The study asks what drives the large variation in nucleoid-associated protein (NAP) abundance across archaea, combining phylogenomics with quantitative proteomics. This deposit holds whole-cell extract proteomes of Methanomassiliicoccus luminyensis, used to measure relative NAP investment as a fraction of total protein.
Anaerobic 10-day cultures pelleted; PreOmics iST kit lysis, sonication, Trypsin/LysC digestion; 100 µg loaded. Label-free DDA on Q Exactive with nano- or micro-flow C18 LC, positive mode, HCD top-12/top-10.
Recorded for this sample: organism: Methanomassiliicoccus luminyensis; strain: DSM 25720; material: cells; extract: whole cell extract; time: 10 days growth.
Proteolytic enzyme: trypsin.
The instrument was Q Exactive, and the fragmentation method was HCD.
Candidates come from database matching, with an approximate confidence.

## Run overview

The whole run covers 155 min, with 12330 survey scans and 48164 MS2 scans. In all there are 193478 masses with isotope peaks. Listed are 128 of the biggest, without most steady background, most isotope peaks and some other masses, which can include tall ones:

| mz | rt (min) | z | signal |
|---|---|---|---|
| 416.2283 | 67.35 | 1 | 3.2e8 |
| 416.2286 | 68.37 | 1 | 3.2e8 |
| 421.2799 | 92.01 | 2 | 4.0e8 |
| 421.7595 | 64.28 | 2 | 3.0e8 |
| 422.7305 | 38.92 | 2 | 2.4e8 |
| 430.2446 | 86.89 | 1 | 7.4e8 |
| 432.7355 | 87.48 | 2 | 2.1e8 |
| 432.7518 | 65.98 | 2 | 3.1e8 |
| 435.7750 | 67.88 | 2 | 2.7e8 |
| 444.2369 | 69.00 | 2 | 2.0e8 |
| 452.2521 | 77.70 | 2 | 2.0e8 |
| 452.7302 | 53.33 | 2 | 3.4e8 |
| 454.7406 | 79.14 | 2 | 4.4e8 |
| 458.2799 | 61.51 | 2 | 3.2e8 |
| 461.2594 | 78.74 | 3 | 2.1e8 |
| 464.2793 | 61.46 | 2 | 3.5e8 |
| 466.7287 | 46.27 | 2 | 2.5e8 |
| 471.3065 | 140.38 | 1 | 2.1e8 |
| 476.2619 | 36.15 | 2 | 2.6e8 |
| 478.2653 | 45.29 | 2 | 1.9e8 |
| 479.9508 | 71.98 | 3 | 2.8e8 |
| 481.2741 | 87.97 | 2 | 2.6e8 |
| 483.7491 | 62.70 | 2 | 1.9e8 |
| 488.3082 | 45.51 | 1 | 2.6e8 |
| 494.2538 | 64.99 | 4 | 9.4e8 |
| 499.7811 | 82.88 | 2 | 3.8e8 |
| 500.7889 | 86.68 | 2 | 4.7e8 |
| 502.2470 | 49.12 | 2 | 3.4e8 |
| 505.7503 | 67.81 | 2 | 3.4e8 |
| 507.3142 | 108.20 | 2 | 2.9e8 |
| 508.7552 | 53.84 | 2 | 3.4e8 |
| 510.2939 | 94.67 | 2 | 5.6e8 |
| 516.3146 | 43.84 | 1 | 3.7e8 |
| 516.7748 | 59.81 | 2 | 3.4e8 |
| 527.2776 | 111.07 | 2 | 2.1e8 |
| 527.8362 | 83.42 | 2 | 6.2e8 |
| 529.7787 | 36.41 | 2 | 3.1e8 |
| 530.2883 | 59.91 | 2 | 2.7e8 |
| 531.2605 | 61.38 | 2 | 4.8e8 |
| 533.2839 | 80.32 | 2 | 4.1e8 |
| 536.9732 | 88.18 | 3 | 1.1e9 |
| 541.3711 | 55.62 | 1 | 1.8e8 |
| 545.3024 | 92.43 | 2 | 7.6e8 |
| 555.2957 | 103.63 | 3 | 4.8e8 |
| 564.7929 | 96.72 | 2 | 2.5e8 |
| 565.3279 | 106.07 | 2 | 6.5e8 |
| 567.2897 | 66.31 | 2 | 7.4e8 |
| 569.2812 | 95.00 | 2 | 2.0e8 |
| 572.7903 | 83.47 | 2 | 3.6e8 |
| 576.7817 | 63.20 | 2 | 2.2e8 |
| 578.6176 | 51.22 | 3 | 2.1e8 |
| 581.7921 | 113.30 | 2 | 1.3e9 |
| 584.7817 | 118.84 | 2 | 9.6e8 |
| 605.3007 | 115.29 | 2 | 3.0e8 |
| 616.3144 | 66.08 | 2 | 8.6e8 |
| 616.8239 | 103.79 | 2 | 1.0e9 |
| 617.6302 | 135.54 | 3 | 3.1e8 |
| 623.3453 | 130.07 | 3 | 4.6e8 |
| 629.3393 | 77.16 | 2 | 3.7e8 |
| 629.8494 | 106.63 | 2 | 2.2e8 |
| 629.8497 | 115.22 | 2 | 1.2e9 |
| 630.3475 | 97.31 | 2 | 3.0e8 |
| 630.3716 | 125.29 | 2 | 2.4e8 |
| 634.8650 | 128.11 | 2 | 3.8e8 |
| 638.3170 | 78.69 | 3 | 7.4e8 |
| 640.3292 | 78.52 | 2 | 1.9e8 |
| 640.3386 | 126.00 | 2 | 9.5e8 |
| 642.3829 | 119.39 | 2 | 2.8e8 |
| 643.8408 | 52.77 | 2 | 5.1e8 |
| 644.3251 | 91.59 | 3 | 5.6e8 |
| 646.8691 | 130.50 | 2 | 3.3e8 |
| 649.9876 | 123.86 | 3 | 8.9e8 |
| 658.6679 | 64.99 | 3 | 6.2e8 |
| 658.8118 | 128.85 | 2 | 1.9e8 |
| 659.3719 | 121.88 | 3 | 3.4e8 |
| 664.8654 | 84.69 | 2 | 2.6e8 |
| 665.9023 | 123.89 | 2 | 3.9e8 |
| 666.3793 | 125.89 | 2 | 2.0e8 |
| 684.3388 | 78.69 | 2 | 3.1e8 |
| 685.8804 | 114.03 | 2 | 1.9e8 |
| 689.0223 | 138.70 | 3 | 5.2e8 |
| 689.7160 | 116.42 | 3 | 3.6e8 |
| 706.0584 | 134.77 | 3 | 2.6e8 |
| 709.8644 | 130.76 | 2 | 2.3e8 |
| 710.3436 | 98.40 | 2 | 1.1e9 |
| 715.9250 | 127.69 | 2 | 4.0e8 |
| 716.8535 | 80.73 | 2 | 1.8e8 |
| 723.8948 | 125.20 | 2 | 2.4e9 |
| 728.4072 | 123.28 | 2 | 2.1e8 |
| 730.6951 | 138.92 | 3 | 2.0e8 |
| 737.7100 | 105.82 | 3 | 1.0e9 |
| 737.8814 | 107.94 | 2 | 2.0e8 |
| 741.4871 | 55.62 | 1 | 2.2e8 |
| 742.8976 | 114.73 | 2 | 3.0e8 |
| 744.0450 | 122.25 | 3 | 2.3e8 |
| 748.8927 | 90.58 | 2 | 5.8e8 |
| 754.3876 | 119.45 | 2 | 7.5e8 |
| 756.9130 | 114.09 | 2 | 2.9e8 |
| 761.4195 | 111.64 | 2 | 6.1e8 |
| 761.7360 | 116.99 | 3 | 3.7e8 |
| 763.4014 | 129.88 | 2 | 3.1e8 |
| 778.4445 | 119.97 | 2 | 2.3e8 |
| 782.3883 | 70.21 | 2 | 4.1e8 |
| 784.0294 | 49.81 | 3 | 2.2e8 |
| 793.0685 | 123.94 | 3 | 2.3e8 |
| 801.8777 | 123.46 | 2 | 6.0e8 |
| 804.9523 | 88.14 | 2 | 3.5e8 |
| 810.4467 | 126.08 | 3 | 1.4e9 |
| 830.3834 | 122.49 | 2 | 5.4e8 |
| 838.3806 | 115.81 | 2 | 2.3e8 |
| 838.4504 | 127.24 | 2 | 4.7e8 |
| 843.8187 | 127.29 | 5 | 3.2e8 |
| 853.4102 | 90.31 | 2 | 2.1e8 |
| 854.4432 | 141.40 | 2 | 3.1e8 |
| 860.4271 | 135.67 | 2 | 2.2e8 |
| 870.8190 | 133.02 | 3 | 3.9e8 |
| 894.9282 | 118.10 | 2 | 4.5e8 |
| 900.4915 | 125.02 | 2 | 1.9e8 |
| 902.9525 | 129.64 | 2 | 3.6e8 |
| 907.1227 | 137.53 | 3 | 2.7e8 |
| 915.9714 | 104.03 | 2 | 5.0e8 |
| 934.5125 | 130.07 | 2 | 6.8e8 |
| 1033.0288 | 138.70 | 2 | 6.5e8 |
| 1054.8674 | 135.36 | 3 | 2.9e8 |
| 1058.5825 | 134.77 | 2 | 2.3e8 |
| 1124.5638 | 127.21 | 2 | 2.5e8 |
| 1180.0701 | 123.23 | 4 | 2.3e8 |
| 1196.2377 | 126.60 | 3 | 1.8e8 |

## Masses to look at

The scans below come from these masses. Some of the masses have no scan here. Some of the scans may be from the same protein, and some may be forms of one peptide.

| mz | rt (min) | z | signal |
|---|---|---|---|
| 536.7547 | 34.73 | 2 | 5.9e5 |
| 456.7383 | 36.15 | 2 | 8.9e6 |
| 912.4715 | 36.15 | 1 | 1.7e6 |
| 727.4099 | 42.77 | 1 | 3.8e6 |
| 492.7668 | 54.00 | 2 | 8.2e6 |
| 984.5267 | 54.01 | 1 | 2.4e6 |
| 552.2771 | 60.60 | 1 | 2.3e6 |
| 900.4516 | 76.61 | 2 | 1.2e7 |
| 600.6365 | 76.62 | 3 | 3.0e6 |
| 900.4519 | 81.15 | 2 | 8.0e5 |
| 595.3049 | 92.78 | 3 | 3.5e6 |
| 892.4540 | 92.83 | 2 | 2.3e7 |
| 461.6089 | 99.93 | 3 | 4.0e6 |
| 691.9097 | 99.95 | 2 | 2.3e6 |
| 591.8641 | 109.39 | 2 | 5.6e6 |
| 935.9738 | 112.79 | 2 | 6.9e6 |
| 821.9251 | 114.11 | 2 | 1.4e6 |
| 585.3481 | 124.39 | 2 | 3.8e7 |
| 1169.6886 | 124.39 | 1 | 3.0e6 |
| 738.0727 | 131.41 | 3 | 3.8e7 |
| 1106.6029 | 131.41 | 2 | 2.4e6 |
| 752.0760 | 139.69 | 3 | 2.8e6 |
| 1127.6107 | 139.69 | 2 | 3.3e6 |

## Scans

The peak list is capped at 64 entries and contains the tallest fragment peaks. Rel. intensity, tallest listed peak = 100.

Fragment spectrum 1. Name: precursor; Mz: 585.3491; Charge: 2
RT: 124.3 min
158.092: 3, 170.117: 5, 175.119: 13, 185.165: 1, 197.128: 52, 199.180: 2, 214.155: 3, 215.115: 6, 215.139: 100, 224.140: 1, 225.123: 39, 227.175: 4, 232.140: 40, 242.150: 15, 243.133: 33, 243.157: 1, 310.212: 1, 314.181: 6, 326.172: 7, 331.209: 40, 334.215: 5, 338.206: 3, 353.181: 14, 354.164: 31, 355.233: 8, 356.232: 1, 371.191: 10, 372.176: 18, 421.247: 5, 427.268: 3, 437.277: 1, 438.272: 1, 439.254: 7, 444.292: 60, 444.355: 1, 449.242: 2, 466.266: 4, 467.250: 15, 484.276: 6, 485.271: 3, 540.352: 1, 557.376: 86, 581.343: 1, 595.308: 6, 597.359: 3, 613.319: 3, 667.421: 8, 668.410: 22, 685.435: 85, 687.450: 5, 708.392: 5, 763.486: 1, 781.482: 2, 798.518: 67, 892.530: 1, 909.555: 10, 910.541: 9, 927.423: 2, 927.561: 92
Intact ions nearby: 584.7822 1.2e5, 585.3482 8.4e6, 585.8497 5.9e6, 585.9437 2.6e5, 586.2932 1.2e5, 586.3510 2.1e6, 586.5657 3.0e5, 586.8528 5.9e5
Leading candidate: EIELQLLVGR, confident
Fragment matches:
y1: 175.119
y2: 232.140
y3: 331.209
y4: 444.292
y5: 557.376
y6: 685.435
y7: 798.518
y8: 927.561
b2: 243.133
b3: 372.176
b5: 613.319
y1-NH3: 158.092
y2-NH3: 215.115
y3-NH3: 314.181
y4-NH3: 427.268
y5-NH3: 540.352
y6-NH3: 668.410
y8-H2O: 909.555
y8-NH3: 910.541
b2-H2O: 225.123
b3-H2O: 354.164
b4-H2O: 467.250
b5-H2O: 595.308
b6-H2O: 708.392
a2: 215.139
internal LL-CO: 199.180
internal LQ-CO: 214.155
internal LL: 227.175
internal LQ: 242.150
internal ELQ-H2O: 353.181
internal LQL: 355.233
internal ELQ: 371.191
internal IELQ: 484.276

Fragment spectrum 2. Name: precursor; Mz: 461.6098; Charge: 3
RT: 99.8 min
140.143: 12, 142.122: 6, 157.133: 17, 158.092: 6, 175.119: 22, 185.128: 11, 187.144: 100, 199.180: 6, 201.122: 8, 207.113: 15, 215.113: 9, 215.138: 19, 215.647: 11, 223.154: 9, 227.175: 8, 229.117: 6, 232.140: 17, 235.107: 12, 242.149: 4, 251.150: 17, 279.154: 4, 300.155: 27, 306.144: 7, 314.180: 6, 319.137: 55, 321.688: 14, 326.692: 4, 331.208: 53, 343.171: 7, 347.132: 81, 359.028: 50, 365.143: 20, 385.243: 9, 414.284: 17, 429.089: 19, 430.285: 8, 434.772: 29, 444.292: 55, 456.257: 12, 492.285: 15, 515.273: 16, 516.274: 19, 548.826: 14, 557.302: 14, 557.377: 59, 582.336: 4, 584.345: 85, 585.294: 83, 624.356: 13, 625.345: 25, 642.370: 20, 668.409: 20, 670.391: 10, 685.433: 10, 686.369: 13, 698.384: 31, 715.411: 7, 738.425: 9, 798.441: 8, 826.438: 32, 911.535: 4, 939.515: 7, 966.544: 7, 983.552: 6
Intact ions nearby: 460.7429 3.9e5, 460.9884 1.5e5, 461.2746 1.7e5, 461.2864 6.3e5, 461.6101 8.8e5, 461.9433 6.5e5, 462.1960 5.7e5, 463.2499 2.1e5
Compared with scan 1, the neutral mass is about 213.12 Da heavier. Recurring here: scan 1's y1, y2, y3, y4, y5 and y6. Moved by the same mass: scan 1's b2 to 456.257 (b4 here), b3 to 585.294 (b5 here), b5 to 826.438 (b7 here).
Leading candidate: GREIELQLLVGR, confident
Fragment matches:
y1: 175.119
y2: 232.140
y3: 331.208
y4: 444.292
y5: 557.377
y6: 685.433
b3: 343.171
b4: 456.257
b5: 585.294
b6: 698.384
b7: 826.438
b8: 939.515
y1-NH3: 158.092
y2-NH3: 215.113
y3-NH3: 314.180
y6-NH3: 668.409
a5: 557.302
a6: 670.391
a7: 798.441
a8: 911.535

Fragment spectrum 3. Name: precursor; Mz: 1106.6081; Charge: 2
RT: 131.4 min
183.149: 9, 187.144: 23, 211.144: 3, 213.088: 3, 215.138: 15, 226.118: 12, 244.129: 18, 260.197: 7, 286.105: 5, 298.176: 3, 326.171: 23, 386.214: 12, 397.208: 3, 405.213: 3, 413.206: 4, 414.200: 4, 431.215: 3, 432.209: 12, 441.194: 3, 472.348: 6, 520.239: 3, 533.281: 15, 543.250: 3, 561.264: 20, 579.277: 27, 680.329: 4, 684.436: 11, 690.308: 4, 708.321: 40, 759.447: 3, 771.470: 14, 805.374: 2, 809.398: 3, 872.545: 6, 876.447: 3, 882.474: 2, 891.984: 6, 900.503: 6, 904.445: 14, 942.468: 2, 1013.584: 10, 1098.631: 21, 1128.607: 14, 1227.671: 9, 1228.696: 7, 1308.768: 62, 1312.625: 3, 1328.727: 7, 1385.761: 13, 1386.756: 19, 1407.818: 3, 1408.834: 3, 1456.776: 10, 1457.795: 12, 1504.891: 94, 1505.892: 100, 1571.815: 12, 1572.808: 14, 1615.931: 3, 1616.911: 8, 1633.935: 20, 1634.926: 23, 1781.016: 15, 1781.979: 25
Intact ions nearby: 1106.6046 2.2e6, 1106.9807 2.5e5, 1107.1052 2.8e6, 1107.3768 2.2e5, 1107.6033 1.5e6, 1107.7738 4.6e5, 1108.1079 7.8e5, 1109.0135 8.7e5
Leading candidate: STDKFEPVPLPEILIFPNR, confident
Fragment matches:
y3: 386.214
y4: 533.281
y6: 759.447
y7: 872.545
y9: 1098.631
y11: 1308.768
y13: 1504.891
y14: 1633.935
y15: 1781.016
b4: 432.209
b5: 579.277
b6: 708.321
b7: 805.374
b8: 904.445
y14-H2O: 1615.931
y14-NH3: 1616.911
b3-H2O: 286.105
b4-H2O: 414.200
b5-H2O: 561.264
b6-H2O: 690.308
a6: 680.329
a8: 876.447
internal PL-CO: 183.149
internal PL: 211.144
internal DK: 244.129
internal EPV: 326.171
internal KFE: 405.213
internal DKFE: 520.239
y13 iso1: 1505.892
y14 iso1: 1634.926

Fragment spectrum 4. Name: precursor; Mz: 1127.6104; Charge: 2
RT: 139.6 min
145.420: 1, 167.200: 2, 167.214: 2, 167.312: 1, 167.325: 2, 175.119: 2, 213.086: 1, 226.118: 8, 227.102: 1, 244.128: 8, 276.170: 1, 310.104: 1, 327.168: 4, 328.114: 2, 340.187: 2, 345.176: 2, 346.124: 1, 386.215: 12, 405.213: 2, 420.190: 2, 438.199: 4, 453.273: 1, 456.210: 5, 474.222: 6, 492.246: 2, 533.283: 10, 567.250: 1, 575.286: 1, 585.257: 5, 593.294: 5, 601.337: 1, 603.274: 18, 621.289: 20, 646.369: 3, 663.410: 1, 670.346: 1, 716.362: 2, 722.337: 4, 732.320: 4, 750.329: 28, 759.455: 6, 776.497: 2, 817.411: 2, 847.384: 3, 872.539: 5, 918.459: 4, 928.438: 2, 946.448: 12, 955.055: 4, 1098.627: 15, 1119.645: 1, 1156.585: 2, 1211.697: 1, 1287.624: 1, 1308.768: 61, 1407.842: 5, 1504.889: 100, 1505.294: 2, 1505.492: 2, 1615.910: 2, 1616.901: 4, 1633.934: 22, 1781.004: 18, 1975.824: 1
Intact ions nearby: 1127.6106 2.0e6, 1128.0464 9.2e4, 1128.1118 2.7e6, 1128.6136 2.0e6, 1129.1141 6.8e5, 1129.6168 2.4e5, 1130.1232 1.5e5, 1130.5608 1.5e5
Against scan 3, this peptide measures about 42.00 Da heavier. Recurring here: that scan's y4, y6, y7, y9, y11, y13, y14 and y15. Moved by the same mass: scan 3's b4 to 474.222, b5 to 621.289, b6 to 750.329, b7 to 847.384, b8 to 946.448.
Leading candidate: [Acetyl]-STDKFEPVPLPEILIFPNR, confident
Fragment matches:
y1: 175.119
y3: 386.215
y4: 533.283
y5: 646.369
y6: 759.455
y7: 872.539
y9: 1098.627
y10: 1211.697
y11: 1308.768
y12: 1407.842
y13: 1504.889
y14: 1633.934
y15: 1781.004
y16++: 955.055
b3: 346.124
b4: 474.222
b5: 621.289
b6: 750.329
b7: 847.384
b8: 946.448
b10: 1156.585
y14-H2O: 1615.910
y14-NH3: 1616.901
b2-H2O: 213.086
b3-H2O: 328.114
b4-H2O: 456.210
b5-H2O: 603.274
b6-H2O: 732.320
b8-H2O: 928.438
a5: 593.294
a6: 722.337
a8: 918.459
internal EP: 227.102
internal DK: 244.128
internal KF: 276.170
internal TDK-H2O: 327.168
internal LPE: 340.187
internal TDK: 345.176
internal KFE: 405.213
internal LPEI: 453.273
internal TDKF: 492.246
internal PLPEIL: 663.410

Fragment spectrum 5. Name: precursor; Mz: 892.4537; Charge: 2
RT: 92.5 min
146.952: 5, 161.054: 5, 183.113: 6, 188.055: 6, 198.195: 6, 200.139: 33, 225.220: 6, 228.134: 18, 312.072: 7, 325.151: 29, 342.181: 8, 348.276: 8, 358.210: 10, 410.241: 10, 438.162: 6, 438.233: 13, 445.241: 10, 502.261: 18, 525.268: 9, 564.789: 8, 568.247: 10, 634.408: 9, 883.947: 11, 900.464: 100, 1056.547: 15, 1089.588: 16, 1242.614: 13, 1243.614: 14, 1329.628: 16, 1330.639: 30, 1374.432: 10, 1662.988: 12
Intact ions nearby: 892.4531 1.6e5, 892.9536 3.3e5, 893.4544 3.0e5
Leading candidate: QVNISGEGVPAMVGSGPGK, confident
Fragment matches:
y4: 358.210
y5: 445.241
y6: 502.261
y10: 900.464
y12: 1056.547
y14: 1242.614
y15: 1329.628
b2: 228.134
b3: 342.181
b3-NH3: 325.151
b4-NH3: 438.233
b5-NH3: 525.268
a2: 200.139
parent-NH3++: 883.947
y14 iso1: 1243.614

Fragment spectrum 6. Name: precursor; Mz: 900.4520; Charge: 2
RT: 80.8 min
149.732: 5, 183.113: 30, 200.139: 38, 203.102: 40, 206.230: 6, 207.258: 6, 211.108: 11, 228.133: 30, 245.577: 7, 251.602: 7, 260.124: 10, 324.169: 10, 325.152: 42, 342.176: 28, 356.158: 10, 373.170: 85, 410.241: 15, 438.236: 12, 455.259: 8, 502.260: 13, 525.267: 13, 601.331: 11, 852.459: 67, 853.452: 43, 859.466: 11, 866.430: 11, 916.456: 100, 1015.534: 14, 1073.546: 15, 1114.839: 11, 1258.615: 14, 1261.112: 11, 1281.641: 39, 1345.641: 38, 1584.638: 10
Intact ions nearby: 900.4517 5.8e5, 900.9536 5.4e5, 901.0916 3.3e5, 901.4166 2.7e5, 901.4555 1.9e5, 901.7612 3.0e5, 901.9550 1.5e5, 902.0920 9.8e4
Compared with scan 5, this peptide measures about 16.00 Da heavier. The peaks in common include that scan's b2, b3 and y6. Shifted by that mass: scan 5's y10 to 916.456, y14 to 1258.615, y15 to 1345.641.
Leading candidate: QVNISGEGVPAM[Oxidation]VGSGPGK, probable
Fragment matches:
y6: 502.260
y7: 601.331
y10: 916.456
y11: 1015.534
y14: 1258.615
y15: 1345.641
b2: 228.133
b3: 342.176
b4: 455.259
y10-CH4SO: 852.459
y15-CH4SO: 1281.641
b2-NH3: 211.108
b3-H2O: 324.169
b3-NH3: 325.152
b4-NH3: 438.236
b5-NH3: 525.267
b9-H2O: 866.430
a2: 200.139

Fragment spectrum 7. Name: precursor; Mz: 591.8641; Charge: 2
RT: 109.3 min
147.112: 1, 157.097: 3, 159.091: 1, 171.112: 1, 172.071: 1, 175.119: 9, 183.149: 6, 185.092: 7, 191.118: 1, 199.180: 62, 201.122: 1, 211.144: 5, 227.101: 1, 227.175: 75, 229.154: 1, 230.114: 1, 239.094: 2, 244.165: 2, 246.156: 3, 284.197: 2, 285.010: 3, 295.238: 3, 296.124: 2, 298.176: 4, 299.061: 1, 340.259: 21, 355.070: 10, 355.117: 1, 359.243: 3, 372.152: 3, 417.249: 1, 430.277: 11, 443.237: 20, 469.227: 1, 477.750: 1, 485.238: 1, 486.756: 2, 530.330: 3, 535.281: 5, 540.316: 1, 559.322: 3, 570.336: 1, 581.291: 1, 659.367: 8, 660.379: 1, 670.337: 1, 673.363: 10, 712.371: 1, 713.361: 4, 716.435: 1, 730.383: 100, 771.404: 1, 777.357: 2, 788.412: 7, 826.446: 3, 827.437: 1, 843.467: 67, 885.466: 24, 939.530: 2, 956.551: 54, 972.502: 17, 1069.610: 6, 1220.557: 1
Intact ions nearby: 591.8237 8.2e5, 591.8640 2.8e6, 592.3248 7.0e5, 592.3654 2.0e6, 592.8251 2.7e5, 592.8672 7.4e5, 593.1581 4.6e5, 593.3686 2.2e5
Leading candidate: ILLLGNEAIAR, confident
Fragment matches:
y1: 175.119
y2: 246.156
y3: 359.243
y4: 430.277
y5: 559.322
y6: 673.363
y7: 730.383
y8: 843.467
y9: 956.551
b2: 227.175
b3: 340.259
y7-H2O: 712.371
y7-NH3: 713.361
y8-NH3: 826.446
y9-NH3: 939.530
a2: 199.180
internal LG: 171.112
internal GN: 172.071
internal LLG: 284.197
internal GNEA: 372.152

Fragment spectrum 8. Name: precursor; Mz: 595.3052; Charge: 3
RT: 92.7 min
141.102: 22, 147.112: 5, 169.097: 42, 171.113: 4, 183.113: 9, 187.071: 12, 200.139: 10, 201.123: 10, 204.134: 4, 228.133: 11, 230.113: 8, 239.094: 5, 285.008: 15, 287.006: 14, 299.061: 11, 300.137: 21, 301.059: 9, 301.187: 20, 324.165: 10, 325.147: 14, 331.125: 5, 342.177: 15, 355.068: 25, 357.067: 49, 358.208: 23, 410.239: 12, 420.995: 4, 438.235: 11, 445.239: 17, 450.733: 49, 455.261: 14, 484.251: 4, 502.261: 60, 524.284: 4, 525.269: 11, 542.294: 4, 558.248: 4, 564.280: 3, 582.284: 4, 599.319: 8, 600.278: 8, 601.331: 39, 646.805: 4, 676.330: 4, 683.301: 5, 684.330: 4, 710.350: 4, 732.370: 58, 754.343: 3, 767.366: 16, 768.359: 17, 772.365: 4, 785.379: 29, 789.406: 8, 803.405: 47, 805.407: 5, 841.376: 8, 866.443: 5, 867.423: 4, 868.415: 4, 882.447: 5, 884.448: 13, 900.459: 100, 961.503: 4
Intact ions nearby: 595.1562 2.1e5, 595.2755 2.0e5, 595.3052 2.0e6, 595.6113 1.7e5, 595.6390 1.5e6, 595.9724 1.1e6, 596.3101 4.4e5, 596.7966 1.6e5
The same neutral mass as scan 5, in a different charge state and at about the same time. The peaks in common include scan 5's b2, b3, y4, y5, y6 and y10.
Leading candidate: QVNISGEGVPAMVGSGPGK, confident
Fragment matches:
y1: 147.112
y2: 204.134
y3: 301.187
y4: 358.208
y5: 445.239
y6: 502.261
y7: 601.331
y8: 732.370
y9: 803.405
y10: 900.459
y10++: 450.733
b2: 228.133
b3: 342.177
b4: 455.261
b5: 542.294
b6: 599.319
b8: 785.379
b9: 884.448
y6-H2O: 484.251
y10-H2O: 882.447
b3-H2O: 324.165
b3-NH3: 325.147
b4-NH3: 438.235
b5-H2O: 524.284
b5-NH3: 525.269
b6-NH3: 582.284
b7-H2O: 710.350
b8-H2O: 767.366
b8-NH3: 768.359
b9-H2O: 866.443
b9-NH3: 867.423
a2: 200.139
internal PA-CO: 141.102
internal PA: 169.097
internal IS-H2O: 183.113
internal GE: 187.071
internal IS: 201.123
internal PAM: 300.137
internal SGEG: 331.125

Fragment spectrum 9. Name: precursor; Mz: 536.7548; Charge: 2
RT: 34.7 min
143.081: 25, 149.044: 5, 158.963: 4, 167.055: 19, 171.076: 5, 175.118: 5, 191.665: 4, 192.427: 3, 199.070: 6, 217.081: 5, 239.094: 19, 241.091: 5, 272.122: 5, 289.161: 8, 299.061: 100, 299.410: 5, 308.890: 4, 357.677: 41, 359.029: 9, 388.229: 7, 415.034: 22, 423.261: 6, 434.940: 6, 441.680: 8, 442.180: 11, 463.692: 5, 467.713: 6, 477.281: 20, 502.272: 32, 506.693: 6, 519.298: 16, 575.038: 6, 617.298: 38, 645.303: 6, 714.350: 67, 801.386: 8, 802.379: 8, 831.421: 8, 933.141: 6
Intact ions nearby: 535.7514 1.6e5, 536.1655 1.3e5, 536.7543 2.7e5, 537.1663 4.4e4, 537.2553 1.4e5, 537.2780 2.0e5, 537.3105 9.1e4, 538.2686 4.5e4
Leading candidate: AAESPN[Deamidated]NVGGR, probable
Fragment matches:
y1: 175.118
y3: 289.161
y4: 388.229
y5: 502.272
y6: 617.298
y7: 714.350
y7++: 357.677
y8: 801.386
b2: 143.081
b3: 272.122
internal ES-H2O: 199.070
internal ES: 217.081

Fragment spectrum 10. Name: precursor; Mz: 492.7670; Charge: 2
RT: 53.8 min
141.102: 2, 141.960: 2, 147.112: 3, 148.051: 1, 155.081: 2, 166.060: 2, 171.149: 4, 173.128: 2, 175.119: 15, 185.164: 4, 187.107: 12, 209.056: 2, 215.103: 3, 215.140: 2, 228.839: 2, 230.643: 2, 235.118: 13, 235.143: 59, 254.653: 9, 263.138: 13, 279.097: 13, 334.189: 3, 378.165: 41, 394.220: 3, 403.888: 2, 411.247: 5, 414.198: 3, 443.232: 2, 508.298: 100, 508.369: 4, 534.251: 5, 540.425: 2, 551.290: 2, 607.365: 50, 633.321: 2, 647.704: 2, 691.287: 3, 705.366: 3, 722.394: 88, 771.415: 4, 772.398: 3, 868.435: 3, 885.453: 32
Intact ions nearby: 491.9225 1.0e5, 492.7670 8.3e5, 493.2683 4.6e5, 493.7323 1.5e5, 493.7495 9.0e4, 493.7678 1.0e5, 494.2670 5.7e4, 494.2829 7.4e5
Leading candidate: VYDVPHVR, confident
Fragment matches:
y1: 175.119
y3: 411.247
y4: 508.298
y4++: 254.653
y5: 607.365
y6: 722.394
y7: 885.453
y7++: 443.232
b2: 263.138
b3: 378.165
y3-NH3: 394.220
y6-NH3: 705.366
y7-NH3: 868.435
a2: 235.143
internal DV-CO: 187.107
internal DV: 215.103
internal PH: 235.118
internal YD: 279.097
internal VPH: 334.189

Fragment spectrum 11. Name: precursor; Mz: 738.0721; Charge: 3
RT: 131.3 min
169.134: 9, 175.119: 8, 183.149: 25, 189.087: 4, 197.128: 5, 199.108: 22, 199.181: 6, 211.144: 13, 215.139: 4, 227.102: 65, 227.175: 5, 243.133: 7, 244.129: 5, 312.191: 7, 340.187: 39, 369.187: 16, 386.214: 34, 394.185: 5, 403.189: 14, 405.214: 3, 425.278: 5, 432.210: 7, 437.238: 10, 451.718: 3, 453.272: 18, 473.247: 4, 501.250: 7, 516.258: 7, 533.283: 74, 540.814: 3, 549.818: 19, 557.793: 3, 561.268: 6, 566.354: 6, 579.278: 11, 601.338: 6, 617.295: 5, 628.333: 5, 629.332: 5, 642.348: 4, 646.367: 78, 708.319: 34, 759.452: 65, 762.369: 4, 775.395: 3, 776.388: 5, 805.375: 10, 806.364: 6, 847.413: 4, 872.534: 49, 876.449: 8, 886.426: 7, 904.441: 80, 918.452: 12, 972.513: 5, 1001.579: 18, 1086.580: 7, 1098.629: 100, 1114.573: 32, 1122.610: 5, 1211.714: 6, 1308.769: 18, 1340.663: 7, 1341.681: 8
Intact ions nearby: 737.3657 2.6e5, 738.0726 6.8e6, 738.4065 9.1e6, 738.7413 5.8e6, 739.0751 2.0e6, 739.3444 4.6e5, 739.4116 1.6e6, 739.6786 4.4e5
The same neutral mass as scan 3, at another charge and at about the same time. Shared peaks include that scan's b7, b8, y3, y4, y6, y7, y9 and y11.
Leading candidate: STDKFEPVPLPEILIFPNR, confident
Fragment matches:
y1: 175.119
y3: 386.214
y4: 533.283
y5: 646.367
y6: 759.452
y7: 872.534
y8: 1001.579
y9: 1098.629
y9++: 549.818
y10: 1211.714
y11: 1308.769
b2: 189.087
b4: 432.210
b5: 579.278
b6: 708.319
b7: 805.375
b7++: 403.189
b8: 904.441
b9++: 501.250
b10: 1114.573
b10++: 557.793
b12: 1340.663
y3-NH3: 369.187
y4-NH3: 516.258
y9-H2O++: 540.814
b5-H2O: 561.268
b7-H2O++: 394.185
b8-H2O: 886.426
a8: 876.449
a10: 1086.580
internal PV-CO: 169.134
internal PL-CO: 183.149
internal PV: 197.128
internal EP-CO: 199.108
internal IL-CO: 199.181
internal PL: 211.144
internal EI-CO: 215.139
internal EP: 227.102
internal IL: 227.175
internal EI: 243.133
internal DK: 244.129
internal LPE: 340.187
internal KFE: 405.214
internal PLPE: 437.238
internal LPEI: 453.272
internal PEILI: 566.354

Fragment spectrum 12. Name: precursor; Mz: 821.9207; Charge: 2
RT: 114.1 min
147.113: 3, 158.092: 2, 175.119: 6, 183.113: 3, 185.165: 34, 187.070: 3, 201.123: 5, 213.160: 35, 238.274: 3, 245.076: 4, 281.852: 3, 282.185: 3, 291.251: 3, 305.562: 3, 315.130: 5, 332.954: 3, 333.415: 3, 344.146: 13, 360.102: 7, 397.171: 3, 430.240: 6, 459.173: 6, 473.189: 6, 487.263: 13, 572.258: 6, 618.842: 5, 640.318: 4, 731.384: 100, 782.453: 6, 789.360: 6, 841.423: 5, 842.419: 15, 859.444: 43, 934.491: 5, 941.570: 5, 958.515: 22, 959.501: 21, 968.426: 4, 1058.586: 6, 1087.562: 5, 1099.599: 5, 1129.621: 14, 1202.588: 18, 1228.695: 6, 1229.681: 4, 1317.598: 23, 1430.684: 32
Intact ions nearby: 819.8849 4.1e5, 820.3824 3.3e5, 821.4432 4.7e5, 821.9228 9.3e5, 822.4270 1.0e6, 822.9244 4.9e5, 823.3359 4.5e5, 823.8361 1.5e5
Leading candidate: IVLDDEVQPFGPSAR, possible or LVLDDEVQPFGPSAR, possible
These differ only by I and L, which have the same mass.
Fragment matches under the best match:
y1: 175.119
y4: 430.240
y5: 487.263
y7: 731.384
y8: 859.444
y9: 958.515
y10: 1087.562
y11: 1202.588
y12: 1317.598
y13: 1430.684
b2: 213.160
y1-NH3: 158.092
y8-H2O: 841.423
y8-NH3: 842.419
a2: 185.165
internal DE: 245.076
internal LDD: 344.146
internal DDE: 360.102
internal DDEV: 459.173
internal LDDE: 473.189

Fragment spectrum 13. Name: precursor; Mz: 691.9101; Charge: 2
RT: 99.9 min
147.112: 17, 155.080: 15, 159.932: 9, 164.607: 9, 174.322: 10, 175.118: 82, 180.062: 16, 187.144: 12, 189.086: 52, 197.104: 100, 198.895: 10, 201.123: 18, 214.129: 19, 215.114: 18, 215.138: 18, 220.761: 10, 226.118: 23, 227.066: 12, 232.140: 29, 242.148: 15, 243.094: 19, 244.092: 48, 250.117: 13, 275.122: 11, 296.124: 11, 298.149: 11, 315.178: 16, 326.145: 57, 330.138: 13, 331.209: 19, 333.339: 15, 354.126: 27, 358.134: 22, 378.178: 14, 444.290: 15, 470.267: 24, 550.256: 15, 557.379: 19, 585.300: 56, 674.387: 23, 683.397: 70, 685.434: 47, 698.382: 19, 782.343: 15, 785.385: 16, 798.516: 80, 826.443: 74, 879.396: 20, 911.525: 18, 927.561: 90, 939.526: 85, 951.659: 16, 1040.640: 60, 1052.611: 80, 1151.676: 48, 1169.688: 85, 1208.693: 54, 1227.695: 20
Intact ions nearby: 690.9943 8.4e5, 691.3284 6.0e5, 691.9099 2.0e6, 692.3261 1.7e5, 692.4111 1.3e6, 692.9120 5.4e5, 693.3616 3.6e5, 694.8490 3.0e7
The same neutral mass as scan 2, at another charge and at about the same time. Shared peaks include that scan's b7, b8, y1, y2, y3, y4, y5 and y6.
Leading candidate: GREIELQLLVGR, confident
Fragment matches:
y1: 175.118
y2: 232.140
y3: 331.209
y4: 444.290
y5: 557.379
y6: 685.434
y7: 798.516
y8: 927.561
y9: 1040.640
y10: 1169.688
b2: 214.129
b5: 585.300
b6: 698.382
b7: 826.443
b8: 939.526
b8++: 470.267
b9: 1052.611
b10: 1151.676
b11: 1208.693
y2-NH3: 215.114
b2-NH3: 197.104
b3-NH3: 326.145
a3: 315.178
a8: 911.525
parent-NH3++: 683.397
internal LQ: 242.148

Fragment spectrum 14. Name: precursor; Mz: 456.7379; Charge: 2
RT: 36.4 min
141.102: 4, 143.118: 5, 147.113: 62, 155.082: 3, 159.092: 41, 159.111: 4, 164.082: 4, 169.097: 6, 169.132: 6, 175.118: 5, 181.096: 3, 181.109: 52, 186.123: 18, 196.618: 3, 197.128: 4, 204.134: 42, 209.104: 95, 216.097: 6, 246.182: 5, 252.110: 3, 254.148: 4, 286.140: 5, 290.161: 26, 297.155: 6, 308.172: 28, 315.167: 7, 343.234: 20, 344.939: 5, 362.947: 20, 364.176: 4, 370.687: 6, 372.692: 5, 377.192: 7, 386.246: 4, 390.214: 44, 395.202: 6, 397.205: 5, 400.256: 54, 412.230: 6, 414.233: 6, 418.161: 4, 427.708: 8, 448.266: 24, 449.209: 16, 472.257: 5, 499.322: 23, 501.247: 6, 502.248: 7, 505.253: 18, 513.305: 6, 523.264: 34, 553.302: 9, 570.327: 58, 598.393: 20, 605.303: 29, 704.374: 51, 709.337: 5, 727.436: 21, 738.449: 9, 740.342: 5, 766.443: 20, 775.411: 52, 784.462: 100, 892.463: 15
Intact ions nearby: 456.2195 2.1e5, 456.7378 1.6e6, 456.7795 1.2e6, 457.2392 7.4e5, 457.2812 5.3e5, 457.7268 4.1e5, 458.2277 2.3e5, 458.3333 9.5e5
Leading candidate: HAVSQWGK, confident
Fragment matches:
y1: 147.113
y2: 204.134
y3: 390.214
y5: 605.303
y6: 704.374
y7: 775.411
b2: 209.104
b3: 308.172
b4: 395.202
b5: 523.264
b6: 709.337
y2-H2O: 186.123
y4-NH3: 501.247
b3-H2O: 290.161
b4-H2O: 377.192
b5-H2O: 505.253
a2: 181.109
internal SQ: 216.097
internal VSQ-H2O: 297.155
internal VSQ: 315.167
Imm-W: 159.092

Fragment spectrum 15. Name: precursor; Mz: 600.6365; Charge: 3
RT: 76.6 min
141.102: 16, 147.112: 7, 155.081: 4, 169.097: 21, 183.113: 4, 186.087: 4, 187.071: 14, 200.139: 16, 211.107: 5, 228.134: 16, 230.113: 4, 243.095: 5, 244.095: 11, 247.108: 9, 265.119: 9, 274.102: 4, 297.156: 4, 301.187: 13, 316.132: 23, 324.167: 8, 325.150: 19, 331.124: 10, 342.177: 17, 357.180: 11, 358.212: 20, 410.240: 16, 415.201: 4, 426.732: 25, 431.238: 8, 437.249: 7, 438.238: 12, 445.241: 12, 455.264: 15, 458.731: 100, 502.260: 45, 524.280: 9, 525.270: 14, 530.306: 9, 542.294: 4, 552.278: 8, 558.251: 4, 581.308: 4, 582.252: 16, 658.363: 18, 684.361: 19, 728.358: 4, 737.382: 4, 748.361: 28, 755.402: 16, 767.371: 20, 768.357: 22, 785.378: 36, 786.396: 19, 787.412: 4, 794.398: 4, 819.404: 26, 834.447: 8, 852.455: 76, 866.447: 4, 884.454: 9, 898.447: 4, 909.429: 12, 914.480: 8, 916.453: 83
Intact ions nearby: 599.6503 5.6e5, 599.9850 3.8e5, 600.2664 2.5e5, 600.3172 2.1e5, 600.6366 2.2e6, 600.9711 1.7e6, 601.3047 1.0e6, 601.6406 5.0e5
Same neutral mass as scan 6, at another charge, but 4 min earlier. The peaks in common include that scan's b2, b3, b4, y6 and y10.
Leading candidate: QVNISGEGVPAM[Oxidation]VGSGPGK, confident
Fragment matches:
y1: 147.112
y3: 301.187
y4: 358.212
y5: 445.241
y6: 502.260
y8: 748.361
y9: 819.404
y10: 916.453
y10++: 458.731
b2: 228.134
b3: 342.177
b4: 455.264
b5: 542.294
b7: 728.358
b8: 785.378
b9: 884.454
y9-CH4SO: 755.402
y10-CH4SO: 852.455
y10-H2O: 898.447
y10-CH4SO++: 426.732
b2-NH3: 211.107
b3-H2O: 324.167
b3-NH3: 325.150
b4-H2O: 437.249
b4-NH3: 438.238
b5-H2O: 524.280
b5-NH3: 525.270
b6-H2O: 581.308
b8-H2O: 767.371
b8-NH3: 768.357
b9-H2O: 866.447
a2: 200.139
internal PA-CO: 141.102
internal GP: 155.081
internal PA: 169.097
internal GE: 187.071
internal GEG: 244.095
internal SGE: 274.102
internal PAM[Oxidation]: 316.132
internal SGEG: 331.124
internal VPAM[Oxidation]: 415.201

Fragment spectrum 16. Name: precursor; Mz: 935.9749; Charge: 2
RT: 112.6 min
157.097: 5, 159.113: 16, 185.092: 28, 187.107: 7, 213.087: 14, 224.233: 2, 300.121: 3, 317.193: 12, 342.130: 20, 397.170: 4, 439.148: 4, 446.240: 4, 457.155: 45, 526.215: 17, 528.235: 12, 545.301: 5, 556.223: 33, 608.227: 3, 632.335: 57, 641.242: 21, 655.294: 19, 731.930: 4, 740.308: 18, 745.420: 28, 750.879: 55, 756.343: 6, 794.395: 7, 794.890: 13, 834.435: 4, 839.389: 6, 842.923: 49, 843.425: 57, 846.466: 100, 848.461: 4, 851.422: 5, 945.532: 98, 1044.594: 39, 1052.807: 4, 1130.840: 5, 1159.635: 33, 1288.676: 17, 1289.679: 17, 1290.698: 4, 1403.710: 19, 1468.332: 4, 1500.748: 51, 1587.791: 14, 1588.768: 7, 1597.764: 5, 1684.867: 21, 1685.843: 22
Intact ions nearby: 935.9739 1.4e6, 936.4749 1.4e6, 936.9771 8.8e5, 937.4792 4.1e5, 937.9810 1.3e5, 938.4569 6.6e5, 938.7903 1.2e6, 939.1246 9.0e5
Leading candidate: unassigned

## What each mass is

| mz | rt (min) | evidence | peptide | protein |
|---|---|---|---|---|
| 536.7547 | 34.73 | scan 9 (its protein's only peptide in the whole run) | AAESPN[Deamidated]NVGGR | rpl4lp (rests on one peptide) |
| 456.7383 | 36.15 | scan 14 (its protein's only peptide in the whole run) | HAVSQWGK | rpl4lp (rests on one peptide) |
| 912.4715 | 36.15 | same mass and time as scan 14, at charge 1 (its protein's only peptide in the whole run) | HAVSQWGK | rpl4lp (rests on one peptide) |
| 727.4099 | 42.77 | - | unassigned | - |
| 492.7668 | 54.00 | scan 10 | VYDVPHVR | mcrD |
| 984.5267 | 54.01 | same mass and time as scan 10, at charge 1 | VYDVPHVR | mcrD |
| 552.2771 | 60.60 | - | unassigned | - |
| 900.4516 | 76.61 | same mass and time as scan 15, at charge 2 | QVNISGEGVPAM[Oxidation]VGSGPGK | mcrD |
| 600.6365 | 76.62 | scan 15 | QVNISGEGVPAM[Oxidation]VGSGPGK | mcrD |
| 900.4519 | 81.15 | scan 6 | QVNISGEGVPAM[Oxidation]VGSGPGK | mcrD |
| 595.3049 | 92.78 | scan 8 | QVNISGEGVPAMVGSGPGK | mcrD |
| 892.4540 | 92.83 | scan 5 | QVNISGEGVPAMVGSGPGK | mcrD |
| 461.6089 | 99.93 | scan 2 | GREIELQLLVGR | mcrD |
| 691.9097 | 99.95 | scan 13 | GREIELQLLVGR | mcrD |
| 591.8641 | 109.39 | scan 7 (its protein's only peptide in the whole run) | ILLLGNEAIAR | Indolepyruvate oxidoreductase subunit IorA (R9TAY6) (rests on one peptide) |
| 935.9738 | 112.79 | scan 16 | unassigned | - |
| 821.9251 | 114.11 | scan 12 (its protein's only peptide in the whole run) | IVLDDEVQPFGPSAR (I or L uncertain) | DNA repair protein (R9TAJ5) (rests on one peptide) |
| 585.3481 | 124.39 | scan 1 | EIELQLLVGR | mcrD |
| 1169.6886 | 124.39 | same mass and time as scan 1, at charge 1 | EIELQLLVGR | mcrD |
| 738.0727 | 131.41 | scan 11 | STDKFEPVPLPEILIFPNR | mcrD |
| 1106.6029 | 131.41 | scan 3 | STDKFEPVPLPEILIFPNR | mcrD |
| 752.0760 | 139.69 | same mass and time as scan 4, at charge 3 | [Acetyl]-STDKFEPVPLPEILIFPNR | mcrD |
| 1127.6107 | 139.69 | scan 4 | [Acetyl]-STDKFEPVPLPEILIFPNR | mcrD |

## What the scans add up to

- Scans 1, 2, 3, 4, 5, 6, 8, 10, 11, 13 and 15: 5 peptides of McrD (methyl-coenzyme M reductase operon protein D) (mcrD, A0AAT8XUI9, Methanomassiliicoccus luminyensis). These scans cover residues 2-20, 34-60 and 76-87 of its 139 residues.
- Scans 9 and 14: 2 peptides of Large ribosomal subunit protein uL4 (rpl4lp, R9T5I4, Methanomassiliicoccus intestinalis). These scans cover residues 57-64 and 80-90 of its 254 residues.